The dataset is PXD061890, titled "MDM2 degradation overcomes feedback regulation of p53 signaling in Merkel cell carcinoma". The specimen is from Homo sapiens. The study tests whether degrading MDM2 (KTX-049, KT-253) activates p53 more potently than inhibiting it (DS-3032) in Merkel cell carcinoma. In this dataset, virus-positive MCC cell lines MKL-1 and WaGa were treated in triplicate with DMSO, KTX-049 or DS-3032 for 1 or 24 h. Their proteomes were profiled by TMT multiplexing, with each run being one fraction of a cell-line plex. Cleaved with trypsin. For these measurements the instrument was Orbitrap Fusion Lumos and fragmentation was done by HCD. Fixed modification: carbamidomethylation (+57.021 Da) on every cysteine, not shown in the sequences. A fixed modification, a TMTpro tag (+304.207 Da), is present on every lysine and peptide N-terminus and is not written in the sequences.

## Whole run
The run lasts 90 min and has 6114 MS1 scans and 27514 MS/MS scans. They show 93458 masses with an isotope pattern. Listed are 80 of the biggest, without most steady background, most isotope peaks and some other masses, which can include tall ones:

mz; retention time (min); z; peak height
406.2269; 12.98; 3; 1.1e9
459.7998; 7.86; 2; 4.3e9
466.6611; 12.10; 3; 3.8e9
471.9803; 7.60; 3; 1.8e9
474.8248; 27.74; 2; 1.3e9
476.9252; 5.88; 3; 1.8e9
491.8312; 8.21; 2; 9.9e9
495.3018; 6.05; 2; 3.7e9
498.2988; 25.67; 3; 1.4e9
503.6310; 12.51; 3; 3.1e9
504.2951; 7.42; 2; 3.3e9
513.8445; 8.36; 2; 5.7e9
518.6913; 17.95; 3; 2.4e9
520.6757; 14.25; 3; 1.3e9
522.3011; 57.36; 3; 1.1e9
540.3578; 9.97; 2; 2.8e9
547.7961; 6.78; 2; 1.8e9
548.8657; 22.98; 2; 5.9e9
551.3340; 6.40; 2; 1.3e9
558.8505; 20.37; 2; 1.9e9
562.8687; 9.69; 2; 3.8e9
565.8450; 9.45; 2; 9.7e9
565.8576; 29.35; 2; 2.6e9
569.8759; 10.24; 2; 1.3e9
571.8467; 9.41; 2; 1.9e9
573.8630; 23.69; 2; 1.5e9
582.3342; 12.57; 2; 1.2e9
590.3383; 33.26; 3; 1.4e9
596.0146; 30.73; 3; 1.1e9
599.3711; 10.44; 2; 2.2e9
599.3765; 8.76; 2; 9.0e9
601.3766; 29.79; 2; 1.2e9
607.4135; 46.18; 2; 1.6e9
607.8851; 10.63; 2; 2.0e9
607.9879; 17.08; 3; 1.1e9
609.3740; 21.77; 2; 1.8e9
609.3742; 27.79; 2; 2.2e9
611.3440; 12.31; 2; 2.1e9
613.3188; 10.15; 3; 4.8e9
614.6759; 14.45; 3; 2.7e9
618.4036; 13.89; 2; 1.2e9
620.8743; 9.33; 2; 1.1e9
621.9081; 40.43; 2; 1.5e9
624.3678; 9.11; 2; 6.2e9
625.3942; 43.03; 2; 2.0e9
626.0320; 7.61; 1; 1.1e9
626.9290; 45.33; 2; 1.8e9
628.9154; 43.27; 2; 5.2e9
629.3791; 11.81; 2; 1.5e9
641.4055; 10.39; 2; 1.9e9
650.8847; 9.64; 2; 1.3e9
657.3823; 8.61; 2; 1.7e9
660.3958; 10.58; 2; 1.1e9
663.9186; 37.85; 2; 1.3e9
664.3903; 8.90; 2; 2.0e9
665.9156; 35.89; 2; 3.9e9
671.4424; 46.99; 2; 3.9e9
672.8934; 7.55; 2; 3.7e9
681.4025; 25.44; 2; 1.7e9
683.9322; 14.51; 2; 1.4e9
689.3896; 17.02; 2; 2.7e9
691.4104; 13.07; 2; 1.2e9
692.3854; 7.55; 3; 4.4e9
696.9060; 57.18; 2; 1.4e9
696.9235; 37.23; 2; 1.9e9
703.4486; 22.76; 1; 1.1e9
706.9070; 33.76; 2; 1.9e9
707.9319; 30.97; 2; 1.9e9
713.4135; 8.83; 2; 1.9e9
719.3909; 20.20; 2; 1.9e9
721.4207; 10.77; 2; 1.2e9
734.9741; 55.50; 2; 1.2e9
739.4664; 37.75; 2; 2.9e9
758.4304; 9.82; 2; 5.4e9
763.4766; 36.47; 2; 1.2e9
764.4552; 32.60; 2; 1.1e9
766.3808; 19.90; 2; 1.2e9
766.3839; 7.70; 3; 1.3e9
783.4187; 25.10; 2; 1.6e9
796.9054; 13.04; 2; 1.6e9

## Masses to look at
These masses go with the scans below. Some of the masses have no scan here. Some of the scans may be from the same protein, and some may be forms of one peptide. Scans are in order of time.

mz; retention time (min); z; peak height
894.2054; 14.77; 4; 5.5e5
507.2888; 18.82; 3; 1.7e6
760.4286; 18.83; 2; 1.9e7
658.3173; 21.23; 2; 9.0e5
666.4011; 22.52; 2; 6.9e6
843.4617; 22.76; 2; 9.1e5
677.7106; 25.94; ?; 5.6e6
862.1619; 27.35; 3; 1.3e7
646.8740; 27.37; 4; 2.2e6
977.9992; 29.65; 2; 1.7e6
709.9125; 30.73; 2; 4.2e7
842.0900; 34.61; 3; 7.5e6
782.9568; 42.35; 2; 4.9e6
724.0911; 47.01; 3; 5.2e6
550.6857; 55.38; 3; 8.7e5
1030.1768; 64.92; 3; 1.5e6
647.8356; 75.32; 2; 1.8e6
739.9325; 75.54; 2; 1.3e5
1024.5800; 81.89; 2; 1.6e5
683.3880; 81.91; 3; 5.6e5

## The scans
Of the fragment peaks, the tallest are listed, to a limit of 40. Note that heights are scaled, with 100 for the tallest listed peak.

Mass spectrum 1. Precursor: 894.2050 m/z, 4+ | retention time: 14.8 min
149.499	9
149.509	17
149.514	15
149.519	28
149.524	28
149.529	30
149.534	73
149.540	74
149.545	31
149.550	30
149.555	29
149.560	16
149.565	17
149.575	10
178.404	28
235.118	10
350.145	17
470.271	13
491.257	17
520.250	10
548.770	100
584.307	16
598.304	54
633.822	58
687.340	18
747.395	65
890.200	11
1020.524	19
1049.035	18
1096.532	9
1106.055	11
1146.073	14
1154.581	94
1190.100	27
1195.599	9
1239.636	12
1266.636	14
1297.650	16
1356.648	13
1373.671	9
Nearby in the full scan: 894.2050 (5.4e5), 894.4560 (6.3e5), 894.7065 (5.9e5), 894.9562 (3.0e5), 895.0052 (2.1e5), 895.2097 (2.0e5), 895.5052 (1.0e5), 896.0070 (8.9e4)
Top candidate: GAQGEPHDVAPNGPSAGGLAIPQSSSSSSRPPTR
Conf.: fairly confident
Lower-ranked matches: none
Source protein: Serine/threonine-protein kinase PAK 4 (PAK4, O96013)
Peaks accounted for:
470.271 y4
1373.671 y13
687.340 y13^2
1020.524 y21^2
1049.035 y22^2
1106.055 y23^2
1154.581 y24^2
1190.100 y25^2
1239.636 y26^2
747.395 b5
491.257 b7^2
1096.532 b8
548.770 b8^2
1195.599 b9
598.304 b9^2
1266.636 b10
633.822 b10^2
1356.648 y13-17
1146.073 y24-17^2
235.118 int. PH
350.145 int. PHD
520.250 int. PHDVA

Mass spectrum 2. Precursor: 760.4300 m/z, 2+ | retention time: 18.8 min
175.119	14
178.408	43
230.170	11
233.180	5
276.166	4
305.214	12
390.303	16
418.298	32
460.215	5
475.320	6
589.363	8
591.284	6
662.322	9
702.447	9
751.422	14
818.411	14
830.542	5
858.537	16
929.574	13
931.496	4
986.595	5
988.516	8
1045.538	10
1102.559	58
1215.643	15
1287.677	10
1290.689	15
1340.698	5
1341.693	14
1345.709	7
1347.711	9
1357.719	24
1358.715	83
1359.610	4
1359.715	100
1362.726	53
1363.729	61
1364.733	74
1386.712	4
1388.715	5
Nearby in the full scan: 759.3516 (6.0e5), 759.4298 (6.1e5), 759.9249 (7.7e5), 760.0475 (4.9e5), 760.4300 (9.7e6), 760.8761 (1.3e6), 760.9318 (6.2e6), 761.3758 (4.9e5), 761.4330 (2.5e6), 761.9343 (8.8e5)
Top candidate: LGGGLGVAGGNSTR
Conf.: confident
Lower-ranked matches: none
Source protein: Mediator of RNA polymerase II transcription subunit 4 (MED4, Q9NPJ6)
Peaks accounted for:
175.119 y1
276.166 y2
591.284 y6
662.322 y7
818.411 y9
931.496 y10
988.516 y11
1045.538 y12
1102.559 y13
418.298 b1
475.320 b2
589.363 b4
702.447 b5
858.537 b7
929.574 b8
986.595 b9
460.215 y4-17
390.303 a1
830.542 a7
751.422 p-18^2
305.214 cleaved tag

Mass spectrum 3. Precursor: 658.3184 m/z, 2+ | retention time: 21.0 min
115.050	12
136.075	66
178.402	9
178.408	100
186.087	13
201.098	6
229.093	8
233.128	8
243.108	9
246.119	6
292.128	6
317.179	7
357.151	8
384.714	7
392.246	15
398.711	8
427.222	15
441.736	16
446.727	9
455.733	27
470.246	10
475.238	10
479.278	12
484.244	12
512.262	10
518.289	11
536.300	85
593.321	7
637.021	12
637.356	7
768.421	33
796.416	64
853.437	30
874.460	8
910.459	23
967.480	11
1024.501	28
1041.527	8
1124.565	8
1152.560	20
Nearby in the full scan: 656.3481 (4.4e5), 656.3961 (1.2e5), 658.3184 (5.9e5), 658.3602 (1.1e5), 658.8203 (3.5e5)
Top candidate: none found

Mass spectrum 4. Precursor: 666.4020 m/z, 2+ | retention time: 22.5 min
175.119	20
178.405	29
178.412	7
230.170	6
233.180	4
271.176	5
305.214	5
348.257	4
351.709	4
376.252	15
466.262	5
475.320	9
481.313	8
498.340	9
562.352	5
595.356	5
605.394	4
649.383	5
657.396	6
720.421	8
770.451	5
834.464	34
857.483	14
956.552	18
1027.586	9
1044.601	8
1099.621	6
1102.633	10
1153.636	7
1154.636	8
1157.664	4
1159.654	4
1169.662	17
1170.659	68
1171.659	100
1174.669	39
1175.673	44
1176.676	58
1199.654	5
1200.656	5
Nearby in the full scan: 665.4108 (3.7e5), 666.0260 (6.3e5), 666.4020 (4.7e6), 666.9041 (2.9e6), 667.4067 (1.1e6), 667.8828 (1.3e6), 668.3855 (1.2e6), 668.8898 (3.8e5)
Top candidate: AVSSANPLLR
Conf.: confident
Lower-ranked matches: none
Source protein: Partitioning defective 6 homolog gamma (PARD6G, Q9BYG4)
Peaks accounted for:
175.119 y1
498.340 y4
770.451 y7
857.483 y8
956.552 y9
376.252 b1
475.320 b2
562.352 b3
649.383 b4
720.421 b5
834.464 b6
1044.601 b8
271.176 y2-17
481.313 y4-17
595.356 y5-17
348.257 a1
657.396 p-18^2
305.214 cleaved tag

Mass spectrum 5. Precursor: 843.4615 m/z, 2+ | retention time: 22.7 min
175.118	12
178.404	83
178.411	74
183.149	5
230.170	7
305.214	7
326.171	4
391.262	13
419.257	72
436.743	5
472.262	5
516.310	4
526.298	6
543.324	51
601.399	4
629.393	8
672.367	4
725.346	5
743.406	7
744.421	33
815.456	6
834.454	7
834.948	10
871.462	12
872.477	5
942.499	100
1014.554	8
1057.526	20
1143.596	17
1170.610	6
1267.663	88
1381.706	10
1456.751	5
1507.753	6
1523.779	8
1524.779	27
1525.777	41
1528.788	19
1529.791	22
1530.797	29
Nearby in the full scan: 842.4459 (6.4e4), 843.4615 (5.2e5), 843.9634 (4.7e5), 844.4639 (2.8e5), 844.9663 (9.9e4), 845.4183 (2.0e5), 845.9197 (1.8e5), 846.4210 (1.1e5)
Top candidate: NPLDAGAAEPIASR
Conf.: confident
Lower-ranked matches: none
Source protein: Citron Rho-interacting kinase (CIT, O14578)
Peaks accounted for:
175.118 y1
543.324 y5
672.367 y6
743.406 y7
871.462 y9
942.499 y10
1057.526 y11
1170.610 y12
1267.663 y13
419.257 b1
516.310 b2
629.393 b3
744.421 b4
815.456 b5
872.477 b6
1014.554 b8
1143.596 b9
526.298 y5-17
391.262 a1
601.399 a3
834.454 p-18^2
834.948 p-17^2
326.171 int. PLD
305.214 cleaved tag

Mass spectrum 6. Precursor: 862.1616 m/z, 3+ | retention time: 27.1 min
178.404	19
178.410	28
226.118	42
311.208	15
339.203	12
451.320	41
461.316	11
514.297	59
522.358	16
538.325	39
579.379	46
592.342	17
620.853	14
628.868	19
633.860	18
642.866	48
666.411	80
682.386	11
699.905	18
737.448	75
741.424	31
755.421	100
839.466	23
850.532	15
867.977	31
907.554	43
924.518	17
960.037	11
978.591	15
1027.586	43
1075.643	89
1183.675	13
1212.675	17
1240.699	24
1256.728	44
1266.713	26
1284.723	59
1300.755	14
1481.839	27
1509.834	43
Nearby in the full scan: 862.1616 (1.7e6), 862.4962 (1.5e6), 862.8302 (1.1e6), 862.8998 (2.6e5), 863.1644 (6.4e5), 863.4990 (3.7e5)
Top candidate: RPLSGPDVGTPQPAGLASGAK
Conf.: confident
Lower-ranked matches: none
Source protein: Serine/threonine-protein kinase PAK 4 (PAK4, O96013)
Peaks accounted for:
451.320 y1
522.358 y2
579.379 y3
666.411 y4
737.448 y5
850.532 y6
907.554 y7
978.591 y8
1075.643 y9
538.325 y9^2
1300.755 y11
461.316 b1
1027.586 b7
514.297 b7^2
1183.675 b9
592.342 b9^2
1284.723 b10
642.866 b10^2
1509.834 b12
755.421 b12^2
839.466 b14^2
867.977 b15^2
924.518 b16^2
960.037 b17^2
1266.713 b10-18
633.860 b10-18^2
682.386 b11-18^2
1256.728 a10
1481.839 a12
226.118 int. PQ
339.203 int. PAGL

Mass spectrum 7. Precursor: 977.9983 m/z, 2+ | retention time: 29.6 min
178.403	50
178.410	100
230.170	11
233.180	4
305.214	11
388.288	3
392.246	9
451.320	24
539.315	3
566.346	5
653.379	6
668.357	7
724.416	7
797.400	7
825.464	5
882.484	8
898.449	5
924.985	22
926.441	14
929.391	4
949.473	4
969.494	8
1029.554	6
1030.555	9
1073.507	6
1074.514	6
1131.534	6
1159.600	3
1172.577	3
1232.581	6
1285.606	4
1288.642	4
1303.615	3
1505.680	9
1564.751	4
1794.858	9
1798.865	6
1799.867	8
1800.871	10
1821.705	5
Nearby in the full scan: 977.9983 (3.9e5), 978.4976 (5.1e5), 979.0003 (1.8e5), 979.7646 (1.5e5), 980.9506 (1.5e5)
Top candidate: SFEEEFGTASDK
Conf.: confident
Lower-ranked matches: none
Source protein: Crooked neck-like protein 1 (CRNKL1, Q9BZJ0)
Peaks accounted for:
451.320 y1
566.346 y2
653.379 y3
724.416 y4
825.464 y5
882.484 y6
1029.554 y7
392.246 b1
539.315 b2
668.357 b3
797.400 b4
926.441 b5
1073.507 b6
898.449 a5
969.494 p-17^2
305.214 cleaved tag
1074.514 b6 isotope

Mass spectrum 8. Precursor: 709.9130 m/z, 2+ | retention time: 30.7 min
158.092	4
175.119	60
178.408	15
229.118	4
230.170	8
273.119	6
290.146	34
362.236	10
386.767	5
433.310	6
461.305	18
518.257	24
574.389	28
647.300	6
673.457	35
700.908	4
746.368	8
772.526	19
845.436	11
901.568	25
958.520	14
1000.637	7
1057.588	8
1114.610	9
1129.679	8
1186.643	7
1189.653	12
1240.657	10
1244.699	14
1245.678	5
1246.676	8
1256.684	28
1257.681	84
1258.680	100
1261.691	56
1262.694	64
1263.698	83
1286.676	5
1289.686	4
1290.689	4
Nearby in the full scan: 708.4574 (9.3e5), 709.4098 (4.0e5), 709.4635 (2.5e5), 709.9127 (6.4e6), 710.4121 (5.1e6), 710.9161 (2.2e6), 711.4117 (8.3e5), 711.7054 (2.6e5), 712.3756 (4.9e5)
Top candidate: GVIVVEVEDR
Conf.: confident
Lower-ranked matches: none
Source protein: Translational activator of cytochrome c oxidase 1 (TACO1, Q9BSH4)
Peaks accounted for:
175.119 y1
290.146 y2
518.257 y4
647.300 y5
746.368 y6
845.436 y7
958.520 y8
1057.588 y9
362.236 b1
461.305 b2
574.389 b3
673.457 b4
772.526 b5
901.568 b6
1000.637 b7
1129.679 b8
1244.699 b9
158.092 y1-17
273.119 y2-17
433.310 a2
700.908 p-18^2
229.118 int. VE

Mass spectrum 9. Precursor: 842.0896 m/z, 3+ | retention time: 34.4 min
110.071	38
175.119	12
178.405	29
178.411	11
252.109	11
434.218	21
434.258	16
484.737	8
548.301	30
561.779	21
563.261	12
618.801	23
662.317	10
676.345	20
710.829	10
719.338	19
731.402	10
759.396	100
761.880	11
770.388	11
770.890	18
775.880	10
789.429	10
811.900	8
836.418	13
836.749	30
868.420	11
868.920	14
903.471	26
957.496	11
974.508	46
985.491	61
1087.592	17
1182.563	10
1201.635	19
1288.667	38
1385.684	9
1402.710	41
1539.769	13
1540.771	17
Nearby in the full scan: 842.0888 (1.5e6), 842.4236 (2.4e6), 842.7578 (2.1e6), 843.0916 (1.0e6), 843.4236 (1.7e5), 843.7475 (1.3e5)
Top candidate: EGGPNPEHNSNLANILEVCR
Conf.: confident
Lower-ranked matches: none
Source protein: Translational activator of cytochrome c oxidase 1 (TACO1, Q9BSH4)
Peaks accounted for:
175.119 y1
434.218 y3
563.261 y4
676.345 y5
789.429 y6
903.471 y7
974.508 y8
1087.592 y9
1201.635 y10
1288.667 y11
1402.710 y12
1539.769 y13
770.388 y13^2
434.258 b1
548.301 b3
759.396 b5
985.491 b7
561.779 b8^2
618.801 b9^2
662.317 b10^2
719.338 b11^2
775.880 b12^2
868.420 b14^2
1385.684 y12-17
761.880 y13-17^2
710.829 b11-17^2
731.402 a5
957.496 a7
836.418 p-17^3
252.109 int. HN
110.071 imm H
770.890 y13^2 isotope
836.749 p-17^3 isotope
868.920 b14^2 isotope
1540.771 y13 isotope

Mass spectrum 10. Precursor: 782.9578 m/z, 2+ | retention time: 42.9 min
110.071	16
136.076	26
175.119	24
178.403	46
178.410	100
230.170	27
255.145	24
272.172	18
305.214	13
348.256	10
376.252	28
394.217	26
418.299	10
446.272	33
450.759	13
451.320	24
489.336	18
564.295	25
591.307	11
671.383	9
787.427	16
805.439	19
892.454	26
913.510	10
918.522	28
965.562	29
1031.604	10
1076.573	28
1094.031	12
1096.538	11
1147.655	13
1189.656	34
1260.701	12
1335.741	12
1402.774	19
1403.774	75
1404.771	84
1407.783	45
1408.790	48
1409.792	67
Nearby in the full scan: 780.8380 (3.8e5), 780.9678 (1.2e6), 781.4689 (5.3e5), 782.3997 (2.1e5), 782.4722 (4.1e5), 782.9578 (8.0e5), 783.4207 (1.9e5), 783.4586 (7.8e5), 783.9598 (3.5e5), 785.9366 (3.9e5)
Top candidate: AIYELAISQPR
Conf.: confident
Lower-ranked matches: none
Source protein: Crooked neck-like protein 1 (CRNKL1, Q9BZJ0)
Peaks accounted for:
175.119 y1
272.172 y2
671.383 y6
913.510 y8
1076.573 y9
1189.656 y10
376.252 b1
489.336 b2
965.562 b6
255.145 y2-17
348.256 a1
136.076 imm Y
305.214 cleaved tag

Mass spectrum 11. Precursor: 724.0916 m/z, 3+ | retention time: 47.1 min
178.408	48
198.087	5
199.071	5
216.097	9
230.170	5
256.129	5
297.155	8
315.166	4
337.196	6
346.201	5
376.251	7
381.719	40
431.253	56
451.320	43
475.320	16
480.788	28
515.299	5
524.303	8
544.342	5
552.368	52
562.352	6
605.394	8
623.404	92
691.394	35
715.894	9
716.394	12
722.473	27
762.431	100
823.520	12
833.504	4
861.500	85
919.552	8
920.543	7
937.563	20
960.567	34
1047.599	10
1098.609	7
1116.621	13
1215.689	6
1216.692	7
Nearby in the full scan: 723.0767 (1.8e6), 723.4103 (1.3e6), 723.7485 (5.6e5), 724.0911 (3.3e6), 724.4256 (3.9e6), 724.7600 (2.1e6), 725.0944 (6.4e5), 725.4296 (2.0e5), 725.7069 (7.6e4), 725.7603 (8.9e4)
Top candidate: AVSEAVVSSVNTVATK
Conf.: confident
Lower-ranked matches: none
Source protein: Gamma-synuclein (SNCG, O76070)
Peaks accounted for:
451.320 y1
552.368 y2
623.404 y3
722.473 y4
823.520 y5
937.563 y6
376.251 b1
475.320 b2
562.352 b3
691.394 b4
762.431 b5
861.500 b6
960.567 b7
1047.599 b8
605.394 y3-18
919.552 y6-18
920.543 y6-17
544.342 b3-18
1116.621 b9-18
1215.689 b10-18
833.504 a6
198.087 int. NT-18
216.097 int. NT
297.155 int. VNT-18
315.166 int. VNT
1216.692 b10-18 isotope

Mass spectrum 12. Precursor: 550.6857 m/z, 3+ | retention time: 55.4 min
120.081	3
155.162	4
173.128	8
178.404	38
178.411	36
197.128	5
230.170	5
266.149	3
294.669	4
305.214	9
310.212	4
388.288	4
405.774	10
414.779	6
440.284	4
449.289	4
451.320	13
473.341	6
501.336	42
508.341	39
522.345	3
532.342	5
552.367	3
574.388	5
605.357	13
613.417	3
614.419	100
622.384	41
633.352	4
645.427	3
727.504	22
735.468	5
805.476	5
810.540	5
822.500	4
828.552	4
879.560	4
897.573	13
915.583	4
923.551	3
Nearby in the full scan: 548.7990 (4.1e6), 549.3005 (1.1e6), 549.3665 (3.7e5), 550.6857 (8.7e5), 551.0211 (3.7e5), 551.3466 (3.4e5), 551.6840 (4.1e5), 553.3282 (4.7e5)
Top candidate: PVLLTSLNGK
Conf.: confident
Lower-ranked matches: none
Source protein: ATPase family gene 2 protein homolog A (AFG2A, Q8NB90)
Peaks accounted for:
451.320 y1
508.341 y2
622.384 y3
735.468 y4
822.500 y5
923.551 y6
501.336 b2
614.419 b3
727.504 b4
828.552 b5
915.583 b6
605.357 y3-17
805.476 y5-17
810.540 b5-18
897.573 b6-18
473.341 a2
305.214 cleaved tag

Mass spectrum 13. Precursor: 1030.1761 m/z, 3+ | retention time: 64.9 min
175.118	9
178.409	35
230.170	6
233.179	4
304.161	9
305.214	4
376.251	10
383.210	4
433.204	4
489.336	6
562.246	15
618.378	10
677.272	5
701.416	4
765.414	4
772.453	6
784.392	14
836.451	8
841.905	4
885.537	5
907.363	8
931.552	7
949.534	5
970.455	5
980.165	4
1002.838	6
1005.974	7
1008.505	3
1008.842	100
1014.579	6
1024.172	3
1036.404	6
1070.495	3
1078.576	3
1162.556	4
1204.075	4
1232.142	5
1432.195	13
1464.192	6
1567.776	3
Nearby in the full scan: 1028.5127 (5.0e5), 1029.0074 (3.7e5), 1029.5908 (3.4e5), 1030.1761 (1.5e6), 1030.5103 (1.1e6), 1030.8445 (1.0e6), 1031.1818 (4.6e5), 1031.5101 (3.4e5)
Top candidate: ALEM[Oxidation]AIEAGAEDVKETEDEEER
Conf.: confident
Lower-ranked matches: none
Source protein: Translational activator of cytochrome c oxidase 1 (TACO1, Q9BSH4)
Peaks accounted for:
175.118 y1
304.161 y2
433.204 y3
562.246 y4
677.272 y5
907.363 y7
1036.404 y8
1567.776 y10
784.392 y10^2
841.905 y11^2
970.455 y14^2
1005.974 y15^2
1070.495 y16^2
1162.556 y18^2
376.251 b1
489.336 b2
618.378 b3
765.414 b4
836.451 b5
949.534 b6
1078.576 b7
701.416 b4-64
772.453 b5-64
885.537 b6-64
1014.579 b7-64
1008.842 p-64^3
1024.172 p-18^3
305.214 cleaved tag

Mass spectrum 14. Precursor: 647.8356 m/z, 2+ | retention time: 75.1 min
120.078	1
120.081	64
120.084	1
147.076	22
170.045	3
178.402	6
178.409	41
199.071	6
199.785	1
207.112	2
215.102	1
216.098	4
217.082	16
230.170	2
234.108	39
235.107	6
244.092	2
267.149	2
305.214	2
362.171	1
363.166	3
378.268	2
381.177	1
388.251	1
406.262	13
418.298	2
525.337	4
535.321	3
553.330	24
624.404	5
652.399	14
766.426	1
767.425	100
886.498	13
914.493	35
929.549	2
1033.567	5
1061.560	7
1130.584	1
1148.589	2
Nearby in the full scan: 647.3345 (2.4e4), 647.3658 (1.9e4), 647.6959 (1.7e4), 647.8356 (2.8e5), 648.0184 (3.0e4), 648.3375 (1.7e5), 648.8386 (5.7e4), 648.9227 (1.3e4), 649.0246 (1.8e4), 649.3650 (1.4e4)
Top candidate: TFVDFFSQ
Conf.: confident
Lower-ranked matches: none
Source protein: Very-long-chain 3-oxoacyl-CoA reductase (HSD17B12, Q53GQ0)
Peaks accounted for:
147.076 y1
234.108 y2
381.177 y3
406.262 b1
553.330 b2
652.399 b3
767.425 b4
914.493 b5
1061.560 b6
1148.589 b7
216.098 y2-18
217.082 y2-17
363.166 y3-18
535.321 b2-18
1130.584 b7-18
378.268 a1
525.337 a2
624.404 a3
886.498 a5
1033.567 a6
207.112 int. FS-28
215.102 int. VD
235.107 int. FS
362.171 int. FVD
120.081 imm F
305.214 cleaved tag

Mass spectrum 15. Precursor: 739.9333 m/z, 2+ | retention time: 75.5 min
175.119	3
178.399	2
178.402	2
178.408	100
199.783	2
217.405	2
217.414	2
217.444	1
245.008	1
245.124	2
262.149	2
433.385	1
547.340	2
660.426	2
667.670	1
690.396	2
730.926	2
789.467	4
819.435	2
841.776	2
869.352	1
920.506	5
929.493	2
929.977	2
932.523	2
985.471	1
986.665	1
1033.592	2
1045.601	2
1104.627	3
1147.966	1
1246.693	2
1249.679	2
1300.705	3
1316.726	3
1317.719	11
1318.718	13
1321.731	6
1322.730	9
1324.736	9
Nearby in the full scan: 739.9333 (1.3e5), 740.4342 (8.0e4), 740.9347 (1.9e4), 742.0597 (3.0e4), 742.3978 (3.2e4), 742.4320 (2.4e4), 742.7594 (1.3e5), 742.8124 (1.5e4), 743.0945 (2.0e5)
Top candidate: ELIEMLAISR
Conf.: confident
Lower-ranked matches: none
Source protein: Mediator of RNA polymerase II transcription subunit 4 (MED4, Q9NPJ6)
Peaks accounted for:
175.119 y1
262.149 y2
690.396 y6
819.435 y7
932.523 y8
1045.601 y9
547.340 b2
660.426 b3
789.467 b4
920.506 b5
1033.592 b6
1104.627 b7
245.124 y2-17
730.926 p-18^2

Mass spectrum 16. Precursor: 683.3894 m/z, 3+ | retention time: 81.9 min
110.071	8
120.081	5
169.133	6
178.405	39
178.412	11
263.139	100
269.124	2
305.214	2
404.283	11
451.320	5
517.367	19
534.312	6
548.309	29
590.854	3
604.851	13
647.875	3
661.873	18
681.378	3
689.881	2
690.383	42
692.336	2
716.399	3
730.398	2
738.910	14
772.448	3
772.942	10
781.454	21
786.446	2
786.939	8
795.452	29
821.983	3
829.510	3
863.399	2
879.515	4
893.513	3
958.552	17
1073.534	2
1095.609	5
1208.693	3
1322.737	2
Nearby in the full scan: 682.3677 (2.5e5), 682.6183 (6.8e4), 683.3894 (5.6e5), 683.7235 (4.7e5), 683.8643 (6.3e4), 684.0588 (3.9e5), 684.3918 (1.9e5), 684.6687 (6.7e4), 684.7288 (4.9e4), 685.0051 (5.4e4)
Top candidate: VIPSQEHLNGPLPVPF
Conf.: confident
Lower-ranked matches: none
Source protein: Na(+)/H(+) exchange regulatory cofactor NHE-RF1 (NHERF1, O14745)
Peaks accounted for:
263.139 y2
404.283 b1
517.367 b2
829.510 b5
958.552 b6
1095.609 b7
548.309 b7^2
1208.693 b8
604.851 b8^2
1322.737 b9
661.873 b9^2
690.383 b10^2
738.910 b11^2
795.452 b12^2
893.513 b14^2
681.378 b10-18^2
730.398 b11-17^2
786.446 b12-18^2
786.939 b12-17^2
269.124 int. NGP
692.336 int. PSQEHL
110.071 imm H
120.081 imm F
305.214 cleaved tag

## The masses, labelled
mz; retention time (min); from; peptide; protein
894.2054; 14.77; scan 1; GAQGEPHDVAPNGPSAGGLAIPQSSSSSSRPPTR; PAK4
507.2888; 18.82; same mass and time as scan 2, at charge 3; LGGGLGVAGGNSTR; MED4
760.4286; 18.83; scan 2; LGGGLGVAGGNSTR; MED4
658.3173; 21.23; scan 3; unlabelled; -
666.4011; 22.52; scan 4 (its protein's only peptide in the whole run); AVSSANPLLR; PARD6G (rests on one peptide)
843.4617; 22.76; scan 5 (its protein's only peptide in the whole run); NPLDAGAAEPIASR; CIT (rests on one peptide)
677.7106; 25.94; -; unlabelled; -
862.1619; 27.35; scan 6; RPLSGPDVGTPQPAGLASGAK; PAK4
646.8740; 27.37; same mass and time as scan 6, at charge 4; RPLSGPDVGTPQPAGLASGAK; PAK4
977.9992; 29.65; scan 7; SFEEEFGTASDK; CRNKL1
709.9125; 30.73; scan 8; GVIVVEVEDR; TACO1
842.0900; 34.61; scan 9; EGGPNPEHNSNLANILEVCR; TACO1
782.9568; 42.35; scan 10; AIYELAISQPR; CRNKL1
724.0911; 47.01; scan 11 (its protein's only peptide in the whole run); AVSEAVVSSVNTVATK; SNCG (rests on one peptide)
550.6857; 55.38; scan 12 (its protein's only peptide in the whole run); PVLLTSLNGK; AFG2A (rests on one peptide)
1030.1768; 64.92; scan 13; ALEM[Oxidation]AIEAGAEDVKETEDEEER; TACO1
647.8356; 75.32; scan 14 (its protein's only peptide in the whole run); TFVDFFSQ; HSD17B12 (rests on one peptide)
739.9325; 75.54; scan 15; ELIEMLAISR; MED4
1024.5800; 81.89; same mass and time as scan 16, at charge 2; VIPSQEHLNGPLPVPF; NHERF1
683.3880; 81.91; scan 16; VIPSQEHLNGPLPVPF; NHERF1

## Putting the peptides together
- Scans 1 and 6: 2 peptides of Serine/threonine-protein kinase PAK 4 (PAK4, O96013). These scans cover residues 178-198 and 219-252 of its 591 residues.
- Scans 2 and 15: 2 peptides of Mediator of RNA polymerase II transcription subunit 4 (MED4, Q9NPJ6). These scans cover residues 14-27 and 43-52 of its 270 residues.
- Scans 7 and 10: 2 peptides of Crooked neck-like protein 1 (CRNKL1, Q9BZJ0). These scans cover residues 661-671 and 760-771 of its 848 residues.
- Scans 8, 9 and 13: 3 peptides of Translational activator of cytochrome c oxidase 1 (TACO1, Q9BSH4). These scans cover residues 94-113, 187-196 and 206-227 of its 297 residues.